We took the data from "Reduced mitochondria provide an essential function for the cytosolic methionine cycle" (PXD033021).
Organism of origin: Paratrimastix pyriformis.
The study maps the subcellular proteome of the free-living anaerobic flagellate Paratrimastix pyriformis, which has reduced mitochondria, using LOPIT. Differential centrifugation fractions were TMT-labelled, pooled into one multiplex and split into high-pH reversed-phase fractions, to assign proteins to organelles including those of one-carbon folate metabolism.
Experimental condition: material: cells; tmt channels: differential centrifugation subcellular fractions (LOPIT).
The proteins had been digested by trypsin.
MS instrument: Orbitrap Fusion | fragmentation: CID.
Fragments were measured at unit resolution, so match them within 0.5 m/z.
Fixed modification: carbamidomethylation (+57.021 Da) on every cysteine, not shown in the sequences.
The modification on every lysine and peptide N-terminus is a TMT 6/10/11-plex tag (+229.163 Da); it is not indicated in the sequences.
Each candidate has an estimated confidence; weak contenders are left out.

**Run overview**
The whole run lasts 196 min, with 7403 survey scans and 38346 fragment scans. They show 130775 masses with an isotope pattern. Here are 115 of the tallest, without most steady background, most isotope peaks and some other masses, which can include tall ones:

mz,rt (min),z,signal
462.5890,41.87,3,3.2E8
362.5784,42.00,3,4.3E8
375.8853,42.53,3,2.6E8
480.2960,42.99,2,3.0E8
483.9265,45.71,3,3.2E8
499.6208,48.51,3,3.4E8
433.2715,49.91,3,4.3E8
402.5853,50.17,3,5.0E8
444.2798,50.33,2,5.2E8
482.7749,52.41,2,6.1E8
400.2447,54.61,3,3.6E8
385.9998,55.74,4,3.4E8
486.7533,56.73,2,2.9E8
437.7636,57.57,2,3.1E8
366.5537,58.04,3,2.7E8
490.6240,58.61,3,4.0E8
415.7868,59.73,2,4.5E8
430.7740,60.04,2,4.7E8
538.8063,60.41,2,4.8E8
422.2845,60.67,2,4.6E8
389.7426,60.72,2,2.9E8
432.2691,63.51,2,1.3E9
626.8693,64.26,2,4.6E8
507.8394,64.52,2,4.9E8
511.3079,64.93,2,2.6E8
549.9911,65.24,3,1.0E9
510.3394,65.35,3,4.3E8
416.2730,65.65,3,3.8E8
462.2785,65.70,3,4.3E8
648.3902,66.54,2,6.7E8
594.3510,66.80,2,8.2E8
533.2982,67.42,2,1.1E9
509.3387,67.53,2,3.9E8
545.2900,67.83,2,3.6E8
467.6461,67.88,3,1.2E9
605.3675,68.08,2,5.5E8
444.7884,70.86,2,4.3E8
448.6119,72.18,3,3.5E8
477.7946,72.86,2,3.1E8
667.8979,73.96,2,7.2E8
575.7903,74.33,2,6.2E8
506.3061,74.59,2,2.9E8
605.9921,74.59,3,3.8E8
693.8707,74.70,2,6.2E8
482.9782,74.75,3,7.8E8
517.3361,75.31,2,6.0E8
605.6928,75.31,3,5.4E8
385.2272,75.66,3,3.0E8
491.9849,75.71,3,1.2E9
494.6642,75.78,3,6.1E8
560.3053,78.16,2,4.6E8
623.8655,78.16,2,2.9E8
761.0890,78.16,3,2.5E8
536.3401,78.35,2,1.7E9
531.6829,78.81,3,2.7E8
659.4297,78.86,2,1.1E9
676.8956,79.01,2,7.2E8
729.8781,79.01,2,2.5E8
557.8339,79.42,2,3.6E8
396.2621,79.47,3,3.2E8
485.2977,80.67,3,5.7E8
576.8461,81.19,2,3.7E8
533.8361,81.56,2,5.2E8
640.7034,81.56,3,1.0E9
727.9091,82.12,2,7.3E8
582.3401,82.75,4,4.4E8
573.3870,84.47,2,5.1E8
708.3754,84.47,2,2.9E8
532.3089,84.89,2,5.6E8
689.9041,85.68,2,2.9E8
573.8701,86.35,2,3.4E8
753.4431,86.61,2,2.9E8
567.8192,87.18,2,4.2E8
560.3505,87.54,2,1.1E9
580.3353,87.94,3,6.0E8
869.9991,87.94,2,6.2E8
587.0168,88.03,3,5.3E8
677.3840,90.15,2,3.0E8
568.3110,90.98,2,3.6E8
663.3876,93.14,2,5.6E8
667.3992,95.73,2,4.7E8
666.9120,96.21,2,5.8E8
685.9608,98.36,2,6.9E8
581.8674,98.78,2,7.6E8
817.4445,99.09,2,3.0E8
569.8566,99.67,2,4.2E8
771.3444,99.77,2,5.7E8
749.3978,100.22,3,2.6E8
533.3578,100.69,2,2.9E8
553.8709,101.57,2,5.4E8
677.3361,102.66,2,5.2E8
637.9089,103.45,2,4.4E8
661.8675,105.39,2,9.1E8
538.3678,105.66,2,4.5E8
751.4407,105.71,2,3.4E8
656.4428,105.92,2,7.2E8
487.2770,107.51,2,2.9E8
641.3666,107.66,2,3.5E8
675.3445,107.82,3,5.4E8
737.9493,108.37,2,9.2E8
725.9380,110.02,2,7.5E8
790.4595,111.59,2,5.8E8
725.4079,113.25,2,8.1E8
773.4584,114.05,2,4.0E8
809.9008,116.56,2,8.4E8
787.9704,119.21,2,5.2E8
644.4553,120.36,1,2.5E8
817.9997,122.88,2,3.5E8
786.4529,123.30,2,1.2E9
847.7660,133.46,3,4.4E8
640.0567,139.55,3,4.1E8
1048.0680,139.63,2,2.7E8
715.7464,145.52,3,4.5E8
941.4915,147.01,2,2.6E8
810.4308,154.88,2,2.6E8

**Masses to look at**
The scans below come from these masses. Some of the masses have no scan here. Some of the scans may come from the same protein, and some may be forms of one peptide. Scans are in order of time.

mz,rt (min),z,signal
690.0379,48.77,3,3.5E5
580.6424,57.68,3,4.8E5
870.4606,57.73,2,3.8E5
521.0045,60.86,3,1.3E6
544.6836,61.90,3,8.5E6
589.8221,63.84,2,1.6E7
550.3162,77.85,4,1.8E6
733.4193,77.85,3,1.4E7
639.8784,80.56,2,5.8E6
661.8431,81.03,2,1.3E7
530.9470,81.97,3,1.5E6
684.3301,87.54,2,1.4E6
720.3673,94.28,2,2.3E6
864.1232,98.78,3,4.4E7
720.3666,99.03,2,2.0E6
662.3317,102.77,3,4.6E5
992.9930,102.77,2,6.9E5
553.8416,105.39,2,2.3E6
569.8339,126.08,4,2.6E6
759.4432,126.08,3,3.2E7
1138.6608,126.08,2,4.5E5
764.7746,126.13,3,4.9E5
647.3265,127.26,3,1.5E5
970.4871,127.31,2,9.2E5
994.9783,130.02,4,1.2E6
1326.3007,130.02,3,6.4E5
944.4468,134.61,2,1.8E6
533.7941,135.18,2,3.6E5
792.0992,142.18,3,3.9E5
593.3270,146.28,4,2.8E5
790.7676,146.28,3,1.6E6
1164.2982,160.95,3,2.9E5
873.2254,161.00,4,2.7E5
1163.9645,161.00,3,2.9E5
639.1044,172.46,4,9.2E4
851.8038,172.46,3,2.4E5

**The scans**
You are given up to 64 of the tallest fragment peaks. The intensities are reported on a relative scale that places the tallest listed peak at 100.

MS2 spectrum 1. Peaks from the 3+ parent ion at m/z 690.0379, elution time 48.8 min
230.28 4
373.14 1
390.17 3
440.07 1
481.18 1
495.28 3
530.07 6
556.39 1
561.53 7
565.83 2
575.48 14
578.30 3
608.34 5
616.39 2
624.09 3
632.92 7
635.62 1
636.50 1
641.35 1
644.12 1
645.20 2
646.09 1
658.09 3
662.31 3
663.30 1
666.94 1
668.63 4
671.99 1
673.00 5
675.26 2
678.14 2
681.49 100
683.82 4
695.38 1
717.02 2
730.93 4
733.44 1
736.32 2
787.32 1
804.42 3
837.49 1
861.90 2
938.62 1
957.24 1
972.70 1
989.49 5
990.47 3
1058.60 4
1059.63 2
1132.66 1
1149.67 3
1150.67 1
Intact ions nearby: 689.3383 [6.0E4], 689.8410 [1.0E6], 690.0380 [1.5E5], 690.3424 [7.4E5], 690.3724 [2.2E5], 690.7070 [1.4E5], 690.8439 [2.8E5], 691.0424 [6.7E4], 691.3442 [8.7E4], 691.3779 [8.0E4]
Fragment annotation: 608.34 = y6; 736.32 = y8 +GA; 565.83 = b9++; 730.93 = b13++; 662.31 = y7-NH3; 663.30 = y7-NH3 isotope
Proposed peptide: ATREETAAATTGAPAPAPR - 90%
From: Hyaluronan/mRNA-binding protein domain-containing protein (PAPYR_10430, A0ABQ8U5Z8)

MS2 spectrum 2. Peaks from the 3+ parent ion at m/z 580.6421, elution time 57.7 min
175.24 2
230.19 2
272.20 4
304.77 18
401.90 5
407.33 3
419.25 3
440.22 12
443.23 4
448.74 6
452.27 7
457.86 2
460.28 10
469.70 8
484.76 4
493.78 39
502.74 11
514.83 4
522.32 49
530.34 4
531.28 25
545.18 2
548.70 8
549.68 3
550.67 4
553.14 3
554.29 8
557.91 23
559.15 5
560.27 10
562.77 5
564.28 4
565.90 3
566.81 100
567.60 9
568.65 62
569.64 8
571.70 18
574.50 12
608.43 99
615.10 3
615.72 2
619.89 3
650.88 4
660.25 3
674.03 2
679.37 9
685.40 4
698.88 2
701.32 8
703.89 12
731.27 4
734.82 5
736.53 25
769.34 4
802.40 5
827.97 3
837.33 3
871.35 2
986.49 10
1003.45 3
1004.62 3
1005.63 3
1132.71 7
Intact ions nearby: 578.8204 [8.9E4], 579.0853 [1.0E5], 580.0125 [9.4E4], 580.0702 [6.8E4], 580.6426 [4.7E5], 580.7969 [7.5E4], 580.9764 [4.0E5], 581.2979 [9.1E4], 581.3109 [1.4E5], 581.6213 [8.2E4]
Compared with scan 1, the neutral mass is about 328.19 Da lighter. Recurring here: that scan's y6 and y8. Shifted by that mass, divided by the ion's charge: that scan's b13++ to 566.81 (b10++ here).
Fragment annotation: 175.24 = y1 +R; 272.20 = y2 +P; 440.22 = y4 +PA; 608.43 = y6 +PA; 304.77 = y6++; 679.37 = y7 +A; 736.53 = y8 +G; 419.25 = y9++ +T; 469.70 = y10++ +T; 802.40 = b6; 502.74 = b8++ +TT; 531.28 = b9++ +G; 1132.71 = b10 +A; 566.81 = b10++; 650.88 = b12++ +PA; 986.49 = b8-H2O; 493.78 = b8-H2O++; 522.32 = b9-H2O++; 557.91 = b10-H2O++; 460.28 = a2
Proposed peptide: EETAAATTGAPAPAPR - 99%
From: Hyaluronan/mRNA-binding protein domain-containing protein (PAPYR_10430, A0ABQ8U5Z8)

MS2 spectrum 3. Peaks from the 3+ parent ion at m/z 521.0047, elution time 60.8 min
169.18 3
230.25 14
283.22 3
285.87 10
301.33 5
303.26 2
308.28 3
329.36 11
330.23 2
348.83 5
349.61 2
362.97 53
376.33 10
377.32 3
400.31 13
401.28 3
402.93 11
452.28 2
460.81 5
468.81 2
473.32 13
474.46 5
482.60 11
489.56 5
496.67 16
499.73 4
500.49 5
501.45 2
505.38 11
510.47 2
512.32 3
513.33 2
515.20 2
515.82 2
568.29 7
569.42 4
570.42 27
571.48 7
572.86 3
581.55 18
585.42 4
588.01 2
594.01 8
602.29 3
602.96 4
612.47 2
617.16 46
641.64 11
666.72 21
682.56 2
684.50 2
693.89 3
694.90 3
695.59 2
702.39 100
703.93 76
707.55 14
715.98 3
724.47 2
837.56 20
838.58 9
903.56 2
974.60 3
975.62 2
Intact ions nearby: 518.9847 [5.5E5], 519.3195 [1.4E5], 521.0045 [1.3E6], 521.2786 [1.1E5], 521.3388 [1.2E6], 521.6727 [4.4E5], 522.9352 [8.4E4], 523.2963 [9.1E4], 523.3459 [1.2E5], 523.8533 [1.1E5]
Fragment annotation: 376.33 = y1 +K; 473.32 = y2 +P; 570.42 = y3 +P; 285.87 = y3++; 641.64 = y4 +A; 837.56 = y6 +PV; 581.55 = y9++ +PAR; 617.16 = y10++ +A; 329.36 = b1 +V; 400.31 = b2 +A; 568.29 = b4 +PA; 724.47 = b5 +R; 362.97 = b5++; 460.81 = b7++ +PV; 496.67 = b8++ +A; 974.60 = b8-NH3; 301.33 = a1; 377.32 = y1 isotope; 401.28 = b2 isotope; 474.46 = y2 isotope; 571.48 = y3 isotope; 838.58 = y6 isotope; 975.62 = b8-NH3 isotope
Proposed peptide: VAPARPVAPPK - 99%
From: Hyaluronan/mRNA-binding protein domain-containing protein (PAPYR_10430, A0ABQ8U5Z8)

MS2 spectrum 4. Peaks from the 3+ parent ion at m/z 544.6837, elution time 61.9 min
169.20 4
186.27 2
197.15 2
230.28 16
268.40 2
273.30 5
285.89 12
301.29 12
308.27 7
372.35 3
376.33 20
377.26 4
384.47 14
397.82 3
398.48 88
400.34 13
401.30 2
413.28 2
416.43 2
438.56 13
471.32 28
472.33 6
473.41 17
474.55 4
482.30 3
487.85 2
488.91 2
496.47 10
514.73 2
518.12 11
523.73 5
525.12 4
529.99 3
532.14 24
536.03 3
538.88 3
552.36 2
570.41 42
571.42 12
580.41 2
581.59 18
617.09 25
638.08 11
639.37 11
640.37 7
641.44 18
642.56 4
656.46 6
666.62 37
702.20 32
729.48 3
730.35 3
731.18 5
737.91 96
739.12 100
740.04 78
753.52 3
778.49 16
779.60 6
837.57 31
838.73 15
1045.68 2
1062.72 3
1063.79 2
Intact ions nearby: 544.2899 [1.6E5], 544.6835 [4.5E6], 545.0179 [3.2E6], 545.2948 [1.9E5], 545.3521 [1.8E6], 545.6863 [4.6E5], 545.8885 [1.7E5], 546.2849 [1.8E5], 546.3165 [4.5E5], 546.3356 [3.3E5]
Against scan 3, this peptide measures about 71.04 Da heavier. Shared peaks include that scan's y1, y2, y3, y3++, y4, y6, y9++ and y10++. Moved by the same mass, divided by the ion's charge: scan 3's b1 to 400.34 (b2 here), b2 to 471.32 (b3 here), b4 to 639.37 (b5 here), b5++ to 398.48 (b6++ here), b7++ to 496.47 (b8++ here).
Fragment annotation: 376.33 = y1 +K; 473.41 = y2 +P; 570.41 = y3 +P; 285.89 = y3++; 641.44 = y4 +A; 837.57 = y6 +PV; 581.59 = y9++ +PAR; 617.09 = y10++ +A; 666.62 = y11++ +V; 301.29 = b1 +A; 400.34 = b2 +V; 471.32 = b3 +A; 639.37 = b5 +PA; 398.48 = b6++ +R; 496.47 = b8++ +PV; 1062.72 = b9 +A; 532.14 = b9++; 580.41 = b10++ +P; 552.36 = y3-H2O; 778.49 = b6-NH3; 1045.68 = b9-NH3; 273.30 = a1; 372.35 = a2; 377.26 = y1 isotope; 401.30 = b2 isotope; 472.33 = b3 isotope; 474.55 = y2 isotope; 571.42 = y3 isotope; 642.56 = y4 isotope; 779.60 = b6-NH3 isotope; 838.73 = y6 isotope; 1063.79 = b9 isotope
Proposed peptide: AVAPARPVAPPK - 99%
From: Hyaluronan/mRNA-binding protein domain-containing protein (PAPYR_10430, A0ABQ8U5Z8)

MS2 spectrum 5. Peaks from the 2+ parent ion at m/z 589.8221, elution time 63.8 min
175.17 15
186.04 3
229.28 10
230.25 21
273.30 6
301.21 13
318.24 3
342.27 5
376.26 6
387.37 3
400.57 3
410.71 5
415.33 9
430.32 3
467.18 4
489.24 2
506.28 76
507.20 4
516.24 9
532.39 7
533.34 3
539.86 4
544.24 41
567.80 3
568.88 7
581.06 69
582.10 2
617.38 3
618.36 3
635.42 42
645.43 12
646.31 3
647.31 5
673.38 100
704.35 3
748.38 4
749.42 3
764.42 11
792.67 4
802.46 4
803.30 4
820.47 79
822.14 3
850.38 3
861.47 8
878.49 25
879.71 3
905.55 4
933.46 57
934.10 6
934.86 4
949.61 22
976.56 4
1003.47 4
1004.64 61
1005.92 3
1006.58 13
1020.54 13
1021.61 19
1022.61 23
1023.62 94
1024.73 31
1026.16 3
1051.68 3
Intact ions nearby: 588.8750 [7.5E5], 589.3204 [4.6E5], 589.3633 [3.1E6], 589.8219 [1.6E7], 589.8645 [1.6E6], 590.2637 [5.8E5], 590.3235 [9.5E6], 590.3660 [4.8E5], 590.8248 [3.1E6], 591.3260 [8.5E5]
Fragment annotation: 175.17 = y1 +R; 506.28 = y4 +FIA; 635.42 = y5 +E; 318.24 = y5++; 764.42 = y6 +E; 878.49 = y7 +N; 301.21 = b1 +A; 415.33 = b2 +N; 544.24 = b3 +E; 673.38 = b4 +E; 820.47 = b5 +F; 933.46 = b6 +I; 1004.64 = b7 +A; 342.27 = y3-NH3; 489.24 = y4-NH3; 617.38 = y5-H2O; 861.47 = y7-NH3; 802.46 = b5-H2O; 273.30 = a1; 387.37 = a2; 516.24 = a3; 645.43 = a4; 905.55 = a6; 976.56 = a7; 581.06 = precursor-H2O++; 507.20 = y4 isotope
Proposed peptide: ANEEFIAR - 99%
From: 26S proteasome non-ATPase regulatory subunit 1 B (PAPYR_5633, A0ABQ8UL47)

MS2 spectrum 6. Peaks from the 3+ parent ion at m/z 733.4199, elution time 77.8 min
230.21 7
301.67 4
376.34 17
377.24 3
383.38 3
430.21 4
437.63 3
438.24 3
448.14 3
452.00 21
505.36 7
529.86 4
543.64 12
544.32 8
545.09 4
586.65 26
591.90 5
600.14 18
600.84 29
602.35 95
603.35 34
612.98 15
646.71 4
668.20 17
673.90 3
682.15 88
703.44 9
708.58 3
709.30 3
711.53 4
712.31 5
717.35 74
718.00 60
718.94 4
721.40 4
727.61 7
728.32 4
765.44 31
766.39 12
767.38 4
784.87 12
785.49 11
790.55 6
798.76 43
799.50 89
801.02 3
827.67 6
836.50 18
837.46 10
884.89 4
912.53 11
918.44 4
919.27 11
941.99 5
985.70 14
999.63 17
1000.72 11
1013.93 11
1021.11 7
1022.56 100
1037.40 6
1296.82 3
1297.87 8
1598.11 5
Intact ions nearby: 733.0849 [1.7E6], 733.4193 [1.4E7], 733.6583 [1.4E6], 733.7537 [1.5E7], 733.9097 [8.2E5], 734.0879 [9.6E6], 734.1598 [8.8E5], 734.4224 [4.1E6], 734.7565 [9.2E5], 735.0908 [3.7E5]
Fragment annotation: 376.34 = y1 +K; 505.36 = y2 +E; 602.35 = y3 +P; 301.67 = y3++; 765.44 = y4 +Y; 383.38 = y4++; 836.50 = y5 +A; 1296.82 = y9; 827.67 = y10++ +K; 452.00 = b4++; 543.64 = b6++ +PS; 682.15 = b8++ +LY; 717.35 = b9++ +A; 798.76 = b10++ +Y; 708.58 = b9-H2O++; 600.14 = y8++ or b7++; 999.63 = b5 or y6; 727.61 = precursor-H2O+++; 377.24 = y1 isotope; 603.35 = y3 isotope; 766.39 = y4 isotope; 837.46 = y5 isotope
Proposed peptide: SNNKPSLYAYPEK - 99%
From: 26S proteasome non-ATPase regulatory subunit 1 B (PAPYR_5633, A0ABQ8UL47)

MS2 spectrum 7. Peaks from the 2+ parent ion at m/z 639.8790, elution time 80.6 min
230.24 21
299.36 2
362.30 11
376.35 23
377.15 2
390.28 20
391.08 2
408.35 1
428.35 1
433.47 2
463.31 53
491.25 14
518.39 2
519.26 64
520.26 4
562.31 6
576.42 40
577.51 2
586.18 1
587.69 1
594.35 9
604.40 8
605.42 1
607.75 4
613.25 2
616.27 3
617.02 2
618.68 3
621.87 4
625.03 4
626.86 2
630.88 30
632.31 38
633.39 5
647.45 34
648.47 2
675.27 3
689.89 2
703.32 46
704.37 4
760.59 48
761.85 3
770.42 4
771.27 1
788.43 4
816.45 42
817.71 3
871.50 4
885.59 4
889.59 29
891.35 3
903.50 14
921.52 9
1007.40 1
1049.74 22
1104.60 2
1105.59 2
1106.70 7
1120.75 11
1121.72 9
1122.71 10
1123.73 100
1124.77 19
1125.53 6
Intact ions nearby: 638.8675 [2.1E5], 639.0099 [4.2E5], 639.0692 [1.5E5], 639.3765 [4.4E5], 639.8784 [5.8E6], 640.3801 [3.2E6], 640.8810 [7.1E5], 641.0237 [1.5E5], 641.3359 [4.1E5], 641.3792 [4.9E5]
Fragment annotation: 376.35 = y1 +K; 463.31 = y2 +S; 576.42 = y3 +L; 647.45 = y4 +A; 760.59 = y5 +L; 889.59 = y6 +E; 390.28 = b1 +C; 519.26 = b2 +E; 632.31 = b3 +L; 703.32 = b4 +A; 816.45 = b5 +L; 903.50 = b6 +S; 871.50 = y6-H2O; 885.59 = b6-H2O; 362.30 = a1; 491.25 = a2; 604.40 = a3; 788.43 = a5; 630.88 = precursor-H2O++; 391.08 = b1 isotope; 520.26 = b2 isotope; 577.51 = y3 isotope; 633.39 = b3 isotope; 648.47 = y4 isotope; 704.37 = b4 isotope
Proposed peptide: CELALSK - 99%
From: 26S proteasome non-ATPase regulatory subunit 1 B (PAPYR_5633, A0ABQ8UL47)

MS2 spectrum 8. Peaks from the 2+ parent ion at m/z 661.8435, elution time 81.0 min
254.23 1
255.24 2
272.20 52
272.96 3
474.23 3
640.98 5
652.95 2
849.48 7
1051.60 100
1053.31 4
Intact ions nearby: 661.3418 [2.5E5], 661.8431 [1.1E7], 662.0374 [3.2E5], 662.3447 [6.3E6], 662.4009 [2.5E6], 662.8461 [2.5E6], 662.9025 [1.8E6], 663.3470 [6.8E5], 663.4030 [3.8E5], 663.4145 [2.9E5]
Fragment annotation: 272.20 = y2 +PR; 474.23 = y4 +SD; 849.48 = b5; 1051.60 = b7 +SD; 254.23 = y2-H2O; 255.24 = y2-NH3
Proposed peptide: DILYDSDPR - 90%
From: 26S proteasome non-ATPase regulatory subunit 1 B (PAPYR_5633, A0ABQ8UL47)

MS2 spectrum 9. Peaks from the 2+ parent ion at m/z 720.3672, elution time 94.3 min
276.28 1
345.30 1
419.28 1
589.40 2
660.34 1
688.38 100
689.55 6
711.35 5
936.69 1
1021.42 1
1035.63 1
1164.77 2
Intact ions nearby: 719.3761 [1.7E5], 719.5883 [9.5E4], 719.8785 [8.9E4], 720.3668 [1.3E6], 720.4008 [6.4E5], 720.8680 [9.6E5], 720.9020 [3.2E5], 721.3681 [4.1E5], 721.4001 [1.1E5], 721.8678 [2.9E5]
Fragment annotation: 419.28 = y3 +MIR; 345.30 = b1 +D; 589.40 = b3 +MI; 688.38 = b4 +V; 711.35 = precursor-H2O++; 689.55 = b4 isotope
Proposed peptide: DMIVM(ox)GEMIR - 85%
From: L-type lectin-like domain-containing protein (PAPYR_3401, A0ABQ8URN2)

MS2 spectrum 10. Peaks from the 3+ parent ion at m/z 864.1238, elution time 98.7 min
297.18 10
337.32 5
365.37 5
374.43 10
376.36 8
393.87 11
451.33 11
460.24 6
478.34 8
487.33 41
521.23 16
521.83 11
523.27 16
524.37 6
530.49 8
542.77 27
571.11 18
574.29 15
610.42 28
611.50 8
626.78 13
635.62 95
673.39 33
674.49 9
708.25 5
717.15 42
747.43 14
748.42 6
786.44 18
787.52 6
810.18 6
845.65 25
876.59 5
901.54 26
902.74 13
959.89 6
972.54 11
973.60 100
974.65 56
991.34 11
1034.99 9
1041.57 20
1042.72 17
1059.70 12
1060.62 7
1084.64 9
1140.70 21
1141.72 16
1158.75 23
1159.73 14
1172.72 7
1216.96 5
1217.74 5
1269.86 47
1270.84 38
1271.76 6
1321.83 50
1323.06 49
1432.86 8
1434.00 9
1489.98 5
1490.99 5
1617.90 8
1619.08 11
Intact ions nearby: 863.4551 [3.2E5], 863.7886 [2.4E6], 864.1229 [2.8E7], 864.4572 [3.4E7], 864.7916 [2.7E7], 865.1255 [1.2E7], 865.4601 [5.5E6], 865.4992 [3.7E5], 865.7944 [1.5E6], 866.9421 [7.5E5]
Fragment annotation: 376.36 = y1 +K; 523.27 = y2 +F; 610.42 = y3 +S; 747.43 = y4 +H; 374.43 = y4++; 876.59 = y5 +E; 973.60 = y6 +P; 487.33 = y6++; 1172.72 = y8 +AQ; 1269.86 = y9 +P; 635.62 = y9++; 1432.86 = y10 +Y; 717.15 = y10++; 1619.08 = y12 +SV; 810.18 = y12++; 845.65 = y13++ +A; 959.89 = y15++ +LD; 574.29 = b3 +DTQ; 673.39 = b4 +V; 337.32 = b4++; 786.44 = b5 +L; 393.87 = b5++; 901.54 = b6 +D; 451.33 = b6++; 972.54 = b7 +A; 1059.70 = b8 +S; 530.49 = b8++; 1158.75 = b9 +V; 1321.83 = b10 +Y; 1489.98 = b12 +PA; 1617.90 = b13 +Q; 991.34 = b16++ +PEH; 1034.99 = b17++ +S; 1084.64 = y7-NH3; 1041.57 = b8-H2O; 1140.70 = b9-H2O; 571.11 = b9-H2O++; 524.37 = y2 isotope; 611.50 = y3 isotope; 674.49 = b4 isotope; 748.42 = y4 isotope; 787.52 = b5 isotope; 902.74 = b6 isotope; 974.65 = y6 isotope; 1042.72 = b8-H2O isotope; 1060.62 = b8 isotope; 1141.72 = b9-H2O isotope; 1159.73 = b9 isotope; 1270.84 = y9 isotope; 1434.00 = y10 isotope; 1490.99 = b12 isotope
Proposed peptide: DTQVLDASVYPAQPEHSFK - 99%
From: L-type lectin-like domain-containing protein (PAPYR_3401, A0ABQ8URN2)

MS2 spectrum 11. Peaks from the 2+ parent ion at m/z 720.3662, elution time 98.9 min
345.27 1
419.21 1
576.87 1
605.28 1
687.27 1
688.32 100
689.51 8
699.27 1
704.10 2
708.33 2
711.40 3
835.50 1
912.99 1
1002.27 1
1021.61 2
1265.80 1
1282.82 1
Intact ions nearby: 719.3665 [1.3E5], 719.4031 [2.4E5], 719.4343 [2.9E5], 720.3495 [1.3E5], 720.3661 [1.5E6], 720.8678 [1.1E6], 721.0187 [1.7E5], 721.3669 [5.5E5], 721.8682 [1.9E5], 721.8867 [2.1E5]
Fragment annotation: 419.21 = y3 +MIR; 345.27 = b1 +D; 1021.61 = b7; 711.40 = precursor-H2O++
Proposed peptide: DM(ox)IVMGEMIR - 45%; or DMIVM(ox)GEMIR - 45%
From: L-type lectin-like domain-containing protein (PAPYR_3401, A0ABQ8URN2)

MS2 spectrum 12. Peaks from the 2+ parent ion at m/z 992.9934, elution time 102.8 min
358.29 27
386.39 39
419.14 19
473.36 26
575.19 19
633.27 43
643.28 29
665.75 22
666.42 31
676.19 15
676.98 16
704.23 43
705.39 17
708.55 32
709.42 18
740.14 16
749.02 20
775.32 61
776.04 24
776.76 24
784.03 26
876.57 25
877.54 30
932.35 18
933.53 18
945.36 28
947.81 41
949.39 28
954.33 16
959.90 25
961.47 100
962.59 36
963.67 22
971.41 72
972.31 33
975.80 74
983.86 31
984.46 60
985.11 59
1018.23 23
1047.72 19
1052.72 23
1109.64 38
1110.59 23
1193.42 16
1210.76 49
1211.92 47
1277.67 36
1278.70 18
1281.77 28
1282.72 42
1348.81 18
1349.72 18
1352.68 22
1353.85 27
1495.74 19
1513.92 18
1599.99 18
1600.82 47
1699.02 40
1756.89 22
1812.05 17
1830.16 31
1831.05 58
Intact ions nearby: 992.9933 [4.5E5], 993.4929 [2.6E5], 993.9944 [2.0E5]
Fragment annotation: 419.14 = y3 +MLR; 708.55 = y6 +AFA; 1052.72 = y9 +NTE; 1109.64 = y10 +G; 1210.76 = y11 +T; 1281.77 = y12 +A; 1352.68 = y13 +A; 676.98 = y13++; 1599.99 = y15 +SC; 1699.02 = y16 +V; 386.39 = b2 +GV; 473.36 = b3 +S; 633.27 = b4 +C; 704.23 = b5 +A; 775.32 = b6 +A; 876.57 = b7 +T; 1047.72 = b9 +GN; 1277.67 = b11 +TE; 1348.81 = b12 +A; 1495.74 = b13 +F; 358.29 = a2; 984.46 = precursor-H2O++; 705.39 = b5 isotope; 709.42 = y6 isotope; 1110.59 = y10 isotope; 1211.92 = y11 isotope; 1278.70 = b11 isotope; 1349.72 = b12 isotope
Proposed peptide: GVSCAATGNTEAFAMLR - 99%
From: 26S proteasome non-ATPase regulatory subunit 1 B (PAPYR_5633, A0ABQ8UL47)

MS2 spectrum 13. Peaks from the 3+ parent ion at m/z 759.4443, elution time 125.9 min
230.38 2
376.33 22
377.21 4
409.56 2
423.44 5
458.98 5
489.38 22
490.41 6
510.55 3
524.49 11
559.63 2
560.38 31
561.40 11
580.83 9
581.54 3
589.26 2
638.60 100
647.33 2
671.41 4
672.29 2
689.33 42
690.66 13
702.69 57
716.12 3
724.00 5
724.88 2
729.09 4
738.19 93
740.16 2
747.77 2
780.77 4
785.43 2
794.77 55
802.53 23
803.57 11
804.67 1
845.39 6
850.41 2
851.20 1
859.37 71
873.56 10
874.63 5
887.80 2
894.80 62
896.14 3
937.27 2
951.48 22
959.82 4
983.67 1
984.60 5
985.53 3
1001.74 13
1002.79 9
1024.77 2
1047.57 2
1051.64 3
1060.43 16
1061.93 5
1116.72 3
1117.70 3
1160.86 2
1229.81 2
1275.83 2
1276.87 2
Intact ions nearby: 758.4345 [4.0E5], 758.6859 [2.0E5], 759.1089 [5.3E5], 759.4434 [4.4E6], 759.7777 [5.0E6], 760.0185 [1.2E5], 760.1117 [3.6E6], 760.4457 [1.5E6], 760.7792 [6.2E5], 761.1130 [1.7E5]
Fragment annotation: 376.33 = y1 +K; 489.38 = y2 +I; 560.38 = y3 +A; 689.33 = y4 +E; 802.53 = y5 +L; 873.56 = y6 +A; 1001.74 = y7 +Q; 1116.72 = y8 +D; 1229.81 = y9 +L; 959.82 = y13++; 845.39 = b3 +EKE; 423.44 = b3++; 458.98 = b4++ +A; 1047.57 = b5 +M; 524.49 = b5++; 580.83 = b6++ +L; 1275.83 = b7 +D; 638.60 = b7++; 702.69 = b8++ +Q; 738.19 = b9++ +A; 794.77 = b10++ +L; 859.37 = b11++ +E; 894.80 = b12++ +A; 951.48 = b13++ +I; 671.41 = y4-H2O; 984.60 = y7-NH3; 729.09 = b9-H2O++; 377.21 = y1 isotope; 490.41 = y2 isotope; 561.40 = y3 isotope; 672.29 = y4-H2O isotope; 803.57 = y5 isotope; 874.63 = y6 isotope; 985.53 = y7-NH3 isotope; 1002.79 = y7 isotope; 1276.87 = b7 isotope
Proposed peptide: EKEAMLDQALEAIK - 99%
From: L-type lectin-like domain-containing protein (PAPYR_3401, A0ABQ8URN2)

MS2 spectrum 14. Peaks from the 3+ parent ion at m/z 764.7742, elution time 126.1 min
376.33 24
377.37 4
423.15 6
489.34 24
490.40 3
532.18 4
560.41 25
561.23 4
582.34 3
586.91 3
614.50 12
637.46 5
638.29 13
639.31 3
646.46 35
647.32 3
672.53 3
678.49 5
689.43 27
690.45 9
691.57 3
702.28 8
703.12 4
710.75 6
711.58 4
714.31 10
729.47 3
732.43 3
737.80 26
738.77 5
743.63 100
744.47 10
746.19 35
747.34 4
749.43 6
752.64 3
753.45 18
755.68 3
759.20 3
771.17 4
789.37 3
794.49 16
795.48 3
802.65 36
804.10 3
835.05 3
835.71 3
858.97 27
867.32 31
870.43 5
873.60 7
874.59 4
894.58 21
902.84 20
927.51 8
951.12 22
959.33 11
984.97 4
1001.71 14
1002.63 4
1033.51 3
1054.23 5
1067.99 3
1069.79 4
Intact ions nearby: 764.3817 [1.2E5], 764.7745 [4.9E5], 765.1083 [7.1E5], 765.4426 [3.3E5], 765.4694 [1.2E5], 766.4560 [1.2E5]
Compared with scan 13, this peptide measures about 15.99 Da heavier. The peaks in common include that scan's y1, y2, y3, y4, y6 and y7. Moved by the same mass, divided by the ion's charge: scan 13's b7++ to 646.46, b9++ to 746.19, b11++ to 867.32, b12++ to 902.84, b13++ to 959.33.
Fragment annotation: 376.33 = y1 +K; 489.34 = y2 +I; 560.41 = y3 +A; 689.43 = y4 +E; 873.60 = y6 +AL; 1001.71 = y7 +Q; 646.46 = b7++; 746.19 = b9++ +QA; 867.32 = b11++ +LE; 902.84 = b12++ +A; 959.33 = b13++ +I; 802.65 = y5 or b10++; 377.37 = y1 isotope; 490.40 = y2 isotope; 561.23 = y3 isotope; 690.45 = y4 isotope; 874.59 = y6 isotope; 1002.63 = y7 isotope
Proposed peptide: EKEAM(ox)LDQALEAIK - 99%
From: L-type lectin-like domain-containing protein (PAPYR_3401, A0ABQ8URN2)

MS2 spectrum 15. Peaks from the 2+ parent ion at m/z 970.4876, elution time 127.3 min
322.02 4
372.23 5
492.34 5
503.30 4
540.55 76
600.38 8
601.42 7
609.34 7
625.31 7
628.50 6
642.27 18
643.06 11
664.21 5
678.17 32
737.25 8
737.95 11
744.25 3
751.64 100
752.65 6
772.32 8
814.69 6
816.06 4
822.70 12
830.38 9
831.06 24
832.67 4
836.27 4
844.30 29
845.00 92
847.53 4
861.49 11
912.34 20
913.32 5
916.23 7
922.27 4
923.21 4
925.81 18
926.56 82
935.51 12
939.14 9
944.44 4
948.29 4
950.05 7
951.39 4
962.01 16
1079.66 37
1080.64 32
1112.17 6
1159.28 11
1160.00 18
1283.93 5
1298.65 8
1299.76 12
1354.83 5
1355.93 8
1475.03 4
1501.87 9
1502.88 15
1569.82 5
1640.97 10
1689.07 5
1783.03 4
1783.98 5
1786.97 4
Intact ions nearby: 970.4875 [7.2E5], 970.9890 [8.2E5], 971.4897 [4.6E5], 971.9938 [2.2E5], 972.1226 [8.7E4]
Fragment annotation: 861.49 = y7; 1298.65 = y12; 372.23 = b2 +AA; 642.27 = b5 +GGR; 1079.66 = b10; 540.55 = b10++; 1283.93 = b12 +GF; 1354.83 = b13 +A; 678.17 = b13++; 1501.87 = b14 +F; 751.64 = b14++; 625.31 = b5-NH3; 1080.64 = b10 isotope
Proposed peptide: AAGGRPPGADGFAFWYA - 99%
From: L-type lectin-like domain-containing protein (PAPYR_3401, A0ABQ8URN2)

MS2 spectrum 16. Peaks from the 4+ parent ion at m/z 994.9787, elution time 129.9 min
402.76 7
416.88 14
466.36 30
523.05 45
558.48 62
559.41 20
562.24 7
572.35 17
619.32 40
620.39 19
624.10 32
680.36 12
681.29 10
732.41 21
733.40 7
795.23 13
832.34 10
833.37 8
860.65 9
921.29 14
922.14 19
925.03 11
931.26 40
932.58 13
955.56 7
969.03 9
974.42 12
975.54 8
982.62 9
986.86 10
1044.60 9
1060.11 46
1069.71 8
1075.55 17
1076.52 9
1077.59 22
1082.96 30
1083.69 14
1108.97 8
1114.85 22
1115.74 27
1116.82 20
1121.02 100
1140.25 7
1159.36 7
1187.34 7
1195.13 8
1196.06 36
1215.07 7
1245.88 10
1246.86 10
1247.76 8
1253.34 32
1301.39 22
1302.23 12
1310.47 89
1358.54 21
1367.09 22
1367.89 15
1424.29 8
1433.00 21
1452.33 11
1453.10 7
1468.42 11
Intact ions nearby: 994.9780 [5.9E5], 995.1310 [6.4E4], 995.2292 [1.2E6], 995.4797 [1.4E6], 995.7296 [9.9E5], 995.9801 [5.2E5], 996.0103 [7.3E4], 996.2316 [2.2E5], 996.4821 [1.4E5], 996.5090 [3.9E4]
Fragment annotation: 562.24 = y5; 619.32 = y6 +G; 732.41 = y7 +L; 974.42 = y9 +NQ; 1075.55 = y10 +T; 921.29 = y17++; 572.35 = b3 +NNN; 832.34 = b5 +PY; 416.88 = b5++; 1044.60 = b7 +VL; 523.05 = b7++; 558.48 = b8++ +A; 624.10 = b9++ +M; 1367.09 = b22++; 620.39 = y6 isotope; 733.40 = y7 isotope; 975.54 = y9 isotope; 1076.52 = y10 isotope
Proposed peptide: NNNPYVLAMLNDGTINYDHNNDGLTNQLGGCVAR - 90%
From: L-type lectin-like domain-containing protein (PAPYR_3401, A0ABQ8URN2)

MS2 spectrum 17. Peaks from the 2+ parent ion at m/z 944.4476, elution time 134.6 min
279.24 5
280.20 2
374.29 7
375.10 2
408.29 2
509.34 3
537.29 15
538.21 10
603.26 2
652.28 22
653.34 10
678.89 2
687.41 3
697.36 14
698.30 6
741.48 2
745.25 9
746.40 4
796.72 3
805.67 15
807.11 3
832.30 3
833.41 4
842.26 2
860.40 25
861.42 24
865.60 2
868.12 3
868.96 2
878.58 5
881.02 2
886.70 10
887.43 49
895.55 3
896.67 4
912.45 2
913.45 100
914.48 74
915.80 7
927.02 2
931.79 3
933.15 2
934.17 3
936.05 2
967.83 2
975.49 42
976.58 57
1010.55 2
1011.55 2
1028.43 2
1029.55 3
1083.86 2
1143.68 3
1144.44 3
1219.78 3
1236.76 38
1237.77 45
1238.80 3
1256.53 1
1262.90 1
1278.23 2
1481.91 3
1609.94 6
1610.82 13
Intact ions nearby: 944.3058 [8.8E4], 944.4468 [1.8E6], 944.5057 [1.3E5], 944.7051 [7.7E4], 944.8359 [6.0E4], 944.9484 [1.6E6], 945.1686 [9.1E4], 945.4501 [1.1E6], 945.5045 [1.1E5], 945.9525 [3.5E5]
Fragment annotation: 279.24 = y2 +YP; 408.29 = y3 +E; 652.28 = y5 +PF; 878.58 = y7 +PE; 975.49 = y8 +P; 1143.68 = y10 +PA; 745.25 = b5; 913.45 = b7 +PA; 1010.55 = b8 +P; 1236.76 = b10 +PE; 1609.94 = b13 +PFE; 537.29 = y4-H2O; 860.40 = y7-H2O; 895.55 = b7-H2O; 653.34 = y5 isotope; 746.40 = b5 isotope; 914.48 = b7 isotope
Proposed peptide: VGDDEPAPPEPFEYP - 99%
From: 26S proteasome non-ATPase regulatory subunit 1 B (PAPYR_5633, A0ABQ8UL47)

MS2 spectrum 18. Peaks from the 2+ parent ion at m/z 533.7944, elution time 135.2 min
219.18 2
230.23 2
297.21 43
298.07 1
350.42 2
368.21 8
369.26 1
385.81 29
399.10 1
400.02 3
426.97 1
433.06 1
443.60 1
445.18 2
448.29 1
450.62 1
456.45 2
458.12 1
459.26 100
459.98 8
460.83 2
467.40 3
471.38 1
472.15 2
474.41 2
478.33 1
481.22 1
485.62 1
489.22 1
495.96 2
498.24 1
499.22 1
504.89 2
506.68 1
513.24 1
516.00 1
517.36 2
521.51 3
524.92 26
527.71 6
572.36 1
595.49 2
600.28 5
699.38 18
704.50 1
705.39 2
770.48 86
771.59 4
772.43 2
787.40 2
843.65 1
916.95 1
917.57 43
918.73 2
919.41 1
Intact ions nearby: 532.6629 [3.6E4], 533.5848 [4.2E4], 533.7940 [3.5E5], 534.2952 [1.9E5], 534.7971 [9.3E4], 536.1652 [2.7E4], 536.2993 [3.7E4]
Fragment annotation: 297.21 = y2 +FM; 368.21 = y3 +A; 467.40 = y4 +V; 600.28 = b3 +LEQ; 699.38 = b4 +V; 770.48 = b5 +A; 917.57 = b6 +F; 524.92 = precursor-H2O++; 369.26 = y3 isotope; 771.59 = b5 isotope; 918.73 = b6 isotope
Proposed peptide: LEQVAFM - 98%
From: L-type lectin-like domain-containing protein (PAPYR_3401, A0ABQ8URN2)

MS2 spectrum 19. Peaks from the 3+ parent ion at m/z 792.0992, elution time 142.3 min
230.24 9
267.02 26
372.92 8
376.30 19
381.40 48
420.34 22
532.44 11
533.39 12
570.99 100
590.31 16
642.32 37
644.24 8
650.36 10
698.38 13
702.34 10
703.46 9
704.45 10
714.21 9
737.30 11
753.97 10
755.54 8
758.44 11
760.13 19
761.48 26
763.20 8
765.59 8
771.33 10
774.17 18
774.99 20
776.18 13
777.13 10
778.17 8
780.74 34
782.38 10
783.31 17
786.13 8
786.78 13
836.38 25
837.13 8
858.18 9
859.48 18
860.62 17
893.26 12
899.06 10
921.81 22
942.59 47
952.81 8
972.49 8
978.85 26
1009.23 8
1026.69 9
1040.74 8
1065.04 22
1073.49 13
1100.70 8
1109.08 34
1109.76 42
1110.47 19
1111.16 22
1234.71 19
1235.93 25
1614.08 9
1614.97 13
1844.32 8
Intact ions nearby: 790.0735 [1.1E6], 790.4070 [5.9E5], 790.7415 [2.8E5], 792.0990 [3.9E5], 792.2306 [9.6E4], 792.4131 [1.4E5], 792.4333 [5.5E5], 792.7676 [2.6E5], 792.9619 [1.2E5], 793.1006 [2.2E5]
Fragment annotation: 376.30 = y1 +K; 532.44 = y2 +R; 761.48 = y4 +ND; 381.40 = y4++; 570.99 = y7++ +TYD; 702.34 = y9++ +FD; 758.44 = y10++ +I; 1614.97 = y11 +V; 836.38 = y12++ +G; 893.26 = y13++ +L; 420.34 = b1 +W(kyn); 533.39 = b2 +L; 590.31 = b3 +G; 972.49 = b7; 1234.71 = b9 +FD; 859.48 = b6 or y5-NH3; 921.81 = y14++ or b14++; 786.13 = precursor-H2O+++
Proposed peptide: W(kyn)LGLGVIFDTYDNDRK - 90%
From: L-type lectin-like domain-containing protein (PAPYR_3401, A0ABQ8URN2)

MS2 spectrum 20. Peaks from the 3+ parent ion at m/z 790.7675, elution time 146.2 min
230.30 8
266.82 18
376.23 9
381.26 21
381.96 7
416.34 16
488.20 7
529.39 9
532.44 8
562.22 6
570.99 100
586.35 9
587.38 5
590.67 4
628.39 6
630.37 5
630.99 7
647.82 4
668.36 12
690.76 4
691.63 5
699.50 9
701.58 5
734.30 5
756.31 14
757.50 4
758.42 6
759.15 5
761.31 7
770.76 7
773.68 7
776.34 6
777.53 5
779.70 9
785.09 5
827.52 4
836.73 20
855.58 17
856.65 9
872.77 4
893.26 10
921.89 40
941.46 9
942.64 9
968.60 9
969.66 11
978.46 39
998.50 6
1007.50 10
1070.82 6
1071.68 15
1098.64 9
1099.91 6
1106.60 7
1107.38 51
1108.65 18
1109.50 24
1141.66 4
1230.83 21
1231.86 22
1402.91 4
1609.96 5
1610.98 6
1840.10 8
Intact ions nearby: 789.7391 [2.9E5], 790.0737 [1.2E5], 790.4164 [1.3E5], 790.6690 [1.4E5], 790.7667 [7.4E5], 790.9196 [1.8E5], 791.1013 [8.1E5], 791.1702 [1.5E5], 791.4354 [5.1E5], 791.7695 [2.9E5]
Against scan 19, the neutral mass is about 4.00 Da lighter. Shared peaks include scan 19's y1, y2, y4++, y7++, y10++, y12++ and y13++. Moved by the same mass: scan 19's b1 to 416.34, b2 to 529.39, b3 to 586.35, b7 to 968.60, b9 to 1230.83.
Fragment annotation: 376.23 = y1 +K; 532.44 = y2 +R; 266.82 = y2++; 381.26 = y4++ +ND; 570.99 = y7++ +TYD; 628.39 = y8++ +D; 1402.91 = y9 +F; 758.42 = y10++ +I; 836.73 = y12++ +GV; 893.26 = y13++ +L; 921.89 = y14++ +G; 978.46 = y15++ +L; 416.34 = b1 +W; 529.39 = b2 +L; 586.35 = b3 +G; 699.50 = b4 +L; 855.58 = b6 +GV; 968.60 = b7 +I; 1230.83 = b9 +FD; 1609.96 = b12 +TYD; 630.37 = y3-NH3; 785.09 = precursor-H2O+++; 587.38 = b3 isotope; 856.65 = b6 isotope; 1610.98 = b12 isotope
Proposed peptide: WLGLGVIFDTYDNDRK - 99%
From: L-type lectin-like domain-containing protein (PAPYR_3401, A0ABQ8URN2)

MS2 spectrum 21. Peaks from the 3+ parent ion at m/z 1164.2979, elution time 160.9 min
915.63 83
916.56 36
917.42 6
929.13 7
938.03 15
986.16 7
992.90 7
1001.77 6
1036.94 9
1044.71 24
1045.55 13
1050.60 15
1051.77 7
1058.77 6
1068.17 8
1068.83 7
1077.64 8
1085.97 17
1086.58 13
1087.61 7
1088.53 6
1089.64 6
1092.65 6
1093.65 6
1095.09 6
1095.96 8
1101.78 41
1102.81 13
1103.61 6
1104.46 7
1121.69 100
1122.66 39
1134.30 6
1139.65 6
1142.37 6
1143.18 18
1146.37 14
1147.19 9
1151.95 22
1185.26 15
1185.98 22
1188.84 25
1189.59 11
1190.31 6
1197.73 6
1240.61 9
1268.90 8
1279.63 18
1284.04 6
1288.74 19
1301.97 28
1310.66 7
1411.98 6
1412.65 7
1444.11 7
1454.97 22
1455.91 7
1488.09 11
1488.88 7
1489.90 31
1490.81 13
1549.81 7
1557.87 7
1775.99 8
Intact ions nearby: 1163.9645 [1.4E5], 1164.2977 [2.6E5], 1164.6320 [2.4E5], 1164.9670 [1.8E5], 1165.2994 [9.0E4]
Fragment annotation: 915.63 = y6; 1044.71 = y7 +E; 1101.78 = y8 +G; 1188.84 = y9 +S; 1301.97 = y10 +L; 1488.09 = y12 +SV; 1185.26 = y21++; 1121.69 = b9; 1489.90 = b13; 1775.99 = b16 +GTQ; 938.03 = b17++ +V; 1095.09 = b20++ +QSV; 1151.95 = b21++ +L; 1444.11 = b27++; 1557.87 = b29++ +DL; 929.13 = b17-H2O++; 1036.94 = b19-H2O++; 1093.65 = a9; 916.56 = y6 isotope; 1045.55 = y7 isotope; 1102.81 = y8 isotope; 1122.66 = b9 isotope; 1490.81 = b13 isotope
Proposed peptide: ALTGSFEGEPGTLGTQVQSVLSGEPLTDLK isolated at M+1 - 90%
From: 26S proteasome non-ATPase regulatory subunit 1 B (PAPYR_5633, A0ABQ8UL47)

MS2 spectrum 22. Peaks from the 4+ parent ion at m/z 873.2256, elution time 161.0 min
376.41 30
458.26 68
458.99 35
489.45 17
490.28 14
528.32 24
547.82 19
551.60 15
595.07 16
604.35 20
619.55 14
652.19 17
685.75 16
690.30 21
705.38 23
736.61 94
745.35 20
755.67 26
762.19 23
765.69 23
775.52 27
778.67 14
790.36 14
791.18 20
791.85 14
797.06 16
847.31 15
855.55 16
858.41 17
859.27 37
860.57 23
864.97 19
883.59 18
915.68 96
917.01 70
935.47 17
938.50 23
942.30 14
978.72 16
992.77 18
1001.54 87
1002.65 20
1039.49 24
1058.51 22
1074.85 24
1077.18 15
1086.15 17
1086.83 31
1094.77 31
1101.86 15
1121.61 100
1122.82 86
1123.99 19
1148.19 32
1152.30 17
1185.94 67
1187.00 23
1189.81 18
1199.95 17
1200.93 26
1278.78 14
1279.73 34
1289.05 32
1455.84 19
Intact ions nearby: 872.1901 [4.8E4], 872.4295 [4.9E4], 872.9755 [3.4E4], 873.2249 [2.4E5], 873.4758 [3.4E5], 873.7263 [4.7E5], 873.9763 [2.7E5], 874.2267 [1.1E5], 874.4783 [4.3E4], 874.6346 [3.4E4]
Fragment annotation: 376.41 = y1 +K; 489.45 = y2 +L; 604.35 = y3 +D; 705.38 = y4 +T; 915.68 = y6 +PL; 1101.86 = y8 +GE; 551.60 = y8++; 595.07 = y9++ +S; 1001.54 = y17++; 935.47 = b7; 1121.61 = b9 +GE; 1086.15 = b20-H2O++
Proposed peptide: ALTGSFEGEPGTLGTQVQSVLSGEPLTDLK - 90%
From: 26S proteasome non-ATPase regulatory subunit 1 B (PAPYR_5633, A0ABQ8UL47)

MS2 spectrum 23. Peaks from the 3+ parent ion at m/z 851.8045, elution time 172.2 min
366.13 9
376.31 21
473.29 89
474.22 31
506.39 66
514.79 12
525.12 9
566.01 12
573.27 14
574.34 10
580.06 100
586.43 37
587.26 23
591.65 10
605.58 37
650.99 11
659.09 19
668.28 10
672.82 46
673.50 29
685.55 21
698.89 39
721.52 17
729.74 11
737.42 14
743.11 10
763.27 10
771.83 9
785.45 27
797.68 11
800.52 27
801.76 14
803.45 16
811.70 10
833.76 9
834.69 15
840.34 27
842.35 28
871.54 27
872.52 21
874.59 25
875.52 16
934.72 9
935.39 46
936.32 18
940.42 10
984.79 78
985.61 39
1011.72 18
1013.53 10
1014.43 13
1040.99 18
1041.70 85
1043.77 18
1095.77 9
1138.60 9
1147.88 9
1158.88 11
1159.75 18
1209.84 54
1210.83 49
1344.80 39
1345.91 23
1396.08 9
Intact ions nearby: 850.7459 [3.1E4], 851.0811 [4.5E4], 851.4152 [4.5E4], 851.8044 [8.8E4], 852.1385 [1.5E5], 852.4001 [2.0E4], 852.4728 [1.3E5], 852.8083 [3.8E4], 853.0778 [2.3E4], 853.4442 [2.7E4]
Fragment annotation: 376.31 = y1 +K; 473.29 = y2 +P; 586.43 = y3 +L; 685.55 = y4 +V; 800.52 = y5 +D; 871.54 = y6 +A; 1209.84 = y9 +PQI; 605.58 = y9++; 1396.08 = y10 +W; 698.89 = y10++; 573.27 = b3 +LDD; 803.45 = b5 +MV; 874.59 = b6 +A; 1011.72 = b7 +H; 506.39 = b7++; 580.06 = b8++ +F; 1344.80 = b9 +W; 672.82 = b9++; 721.52 = b10++ +P; 842.35 = b12++ +QI; 935.39 = b14++ +AD; 1040.99 = b16++ +VL; 1095.77 = y8-NH3; 785.45 = b11++ or b5-H2O; 984.79 = y7 or b15++; 474.22 = y2 isotope; 875.52 = b6 isotope; 1210.83 = y9 isotope; 1345.91 = b9 isotope
Proposed peptide: LDDMVAHFWPQIADVLPK - 99%
From: 26S proteasome non-ATPase regulatory subunit 1 B (PAPYR_5633, A0ABQ8UL47)

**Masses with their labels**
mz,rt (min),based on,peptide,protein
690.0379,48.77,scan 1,ATREETAAATTGAPAPAPR,Hyaluronan/mRNA-binding protein domain-containing protein (A0ABQ8U5Z8)
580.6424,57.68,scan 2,EETAAATTGAPAPAPR,Hyaluronan/mRNA-binding protein domain-containing protein (A0ABQ8U5Z8)
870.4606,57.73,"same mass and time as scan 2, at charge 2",EETAAATTGAPAPAPR,Hyaluronan/mRNA-binding protein domain-containing protein (A0ABQ8U5Z8)
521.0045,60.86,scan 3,VAPARPVAPPK,Hyaluronan/mRNA-binding protein domain-containing protein (A0ABQ8U5Z8)
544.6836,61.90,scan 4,AVAPARPVAPPK,Hyaluronan/mRNA-binding protein domain-containing protein (A0ABQ8U5Z8)
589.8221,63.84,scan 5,ANEEFIAR,26S proteasome non-ATPase regulatory subunit 1 B (A0ABQ8UL47)
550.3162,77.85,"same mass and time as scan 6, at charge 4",SNNKPSLYAYPEK,26S proteasome non-ATPase regulatory subunit 1 B (A0ABQ8UL47)
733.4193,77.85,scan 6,SNNKPSLYAYPEK,26S proteasome non-ATPase regulatory subunit 1 B (A0ABQ8UL47)
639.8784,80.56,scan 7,CELALSK,26S proteasome non-ATPase regulatory subunit 1 B (A0ABQ8UL47)
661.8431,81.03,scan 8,DILYDSDPR,26S proteasome non-ATPase regulatory subunit 1 B (A0ABQ8UL47)
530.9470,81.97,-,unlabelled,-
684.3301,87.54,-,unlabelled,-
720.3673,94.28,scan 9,DMIVM(ox)GEMIR,L-type lectin-like domain-containing protein (A0ABQ8URN2)
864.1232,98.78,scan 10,DTQVLDASVYPAQPEHSFK,L-type lectin-like domain-containing protein (A0ABQ8URN2)
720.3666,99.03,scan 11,DM(ox)IVMGEMIR (site uncertain),L-type lectin-like domain-containing protein (A0ABQ8URN2)
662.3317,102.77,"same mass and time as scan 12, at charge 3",GVSCAATGNTEAFAMLR,26S proteasome non-ATPase regulatory subunit 1 B (A0ABQ8UL47)
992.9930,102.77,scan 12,GVSCAATGNTEAFAMLR,26S proteasome non-ATPase regulatory subunit 1 B (A0ABQ8UL47)
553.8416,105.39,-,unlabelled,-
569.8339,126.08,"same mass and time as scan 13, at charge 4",EKEAMLDQALEAIK,L-type lectin-like domain-containing protein (A0ABQ8URN2)
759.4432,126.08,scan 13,EKEAMLDQALEAIK,L-type lectin-like domain-containing protein (A0ABQ8URN2)
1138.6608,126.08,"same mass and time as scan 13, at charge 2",EKEAMLDQALEAIK,L-type lectin-like domain-containing protein (A0ABQ8URN2)
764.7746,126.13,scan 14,EKEAM(ox)LDQALEAIK,L-type lectin-like domain-containing protein (A0ABQ8URN2)
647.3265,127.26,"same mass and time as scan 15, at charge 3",AAGGRPPGADGFAFWYA,L-type lectin-like domain-containing protein (A0ABQ8URN2)
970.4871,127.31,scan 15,AAGGRPPGADGFAFWYA,L-type lectin-like domain-containing protein (A0ABQ8URN2)
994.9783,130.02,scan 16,NNNPYVLAMLNDGTINYDHNNDGLTNQLGGCVAR,L-type lectin-like domain-containing protein (A0ABQ8URN2)
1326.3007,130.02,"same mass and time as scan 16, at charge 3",NNNPYVLAMLNDGTINYDHNNDGLTNQLGGCVAR,L-type lectin-like domain-containing protein (A0ABQ8URN2)
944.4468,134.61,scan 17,VGDDEPAPPEPFEYP,26S proteasome non-ATPase regulatory subunit 1 B (A0ABQ8UL47)
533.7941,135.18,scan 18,LEQVAFM,L-type lectin-like domain-containing protein (A0ABQ8URN2)
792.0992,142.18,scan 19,W(kyn)LGLGVIFDTYDNDRK,L-type lectin-like domain-containing protein (A0ABQ8URN2)
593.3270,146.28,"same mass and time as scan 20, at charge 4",WLGLGVIFDTYDNDRK,L-type lectin-like domain-containing protein (A0ABQ8URN2)
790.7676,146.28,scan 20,WLGLGVIFDTYDNDRK,L-type lectin-like domain-containing protein (A0ABQ8URN2)
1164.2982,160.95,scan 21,ALTGSFEGEPGTLGTQVQSVLSGEPLTDLK isolated at M+1,26S proteasome non-ATPase regulatory subunit 1 B (A0ABQ8UL47)
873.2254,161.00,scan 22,ALTGSFEGEPGTLGTQVQSVLSGEPLTDLK,26S proteasome non-ATPase regulatory subunit 1 B (A0ABQ8UL47)
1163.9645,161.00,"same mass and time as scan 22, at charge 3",ALTGSFEGEPGTLGTQVQSVLSGEPLTDLK,26S proteasome non-ATPase regulatory subunit 1 B (A0ABQ8UL47)
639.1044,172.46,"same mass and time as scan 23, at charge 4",LDDMVAHFWPQIADVLPK,26S proteasome non-ATPase regulatory subunit 1 B (A0ABQ8UL47)
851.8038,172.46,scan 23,LDDMVAHFWPQIADVLPK,26S proteasome non-ATPase regulatory subunit 1 B (A0ABQ8UL47)

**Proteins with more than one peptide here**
- Scans 1, 2, 3 and 4: 4 peptides of Hyaluronan/mRNA-binding protein domain-containing protein (PAPYR_10430, A0ABQ8U5Z8). These scans cover residues 241-259 and 270-281 of its 308 residues.
- Scans 5, 6, 7, 8, 12, 17, 21, 22 and 23: 8 peptides of 26S proteasome non-ATPase regulatory subunit 1 B (PAPYR_5633, A0ABQ8UL47). These scans cover residues 35-52, 146-152, 278-307, 359-366, 640-656, 787-799, 863-871 and 905-919 of its 919 residues.
- Scans 9, 10, 11, 13, 14, 15, 16, 18, 19 and 20: 7 peptides of L-type lectin-like domain-containing protein (PAPYR_3401, A0ABQ8URN2). These scans cover residues 20-38, 98-114, 130-179, 298-311, 336-342 and 349-358 of its 502 residues.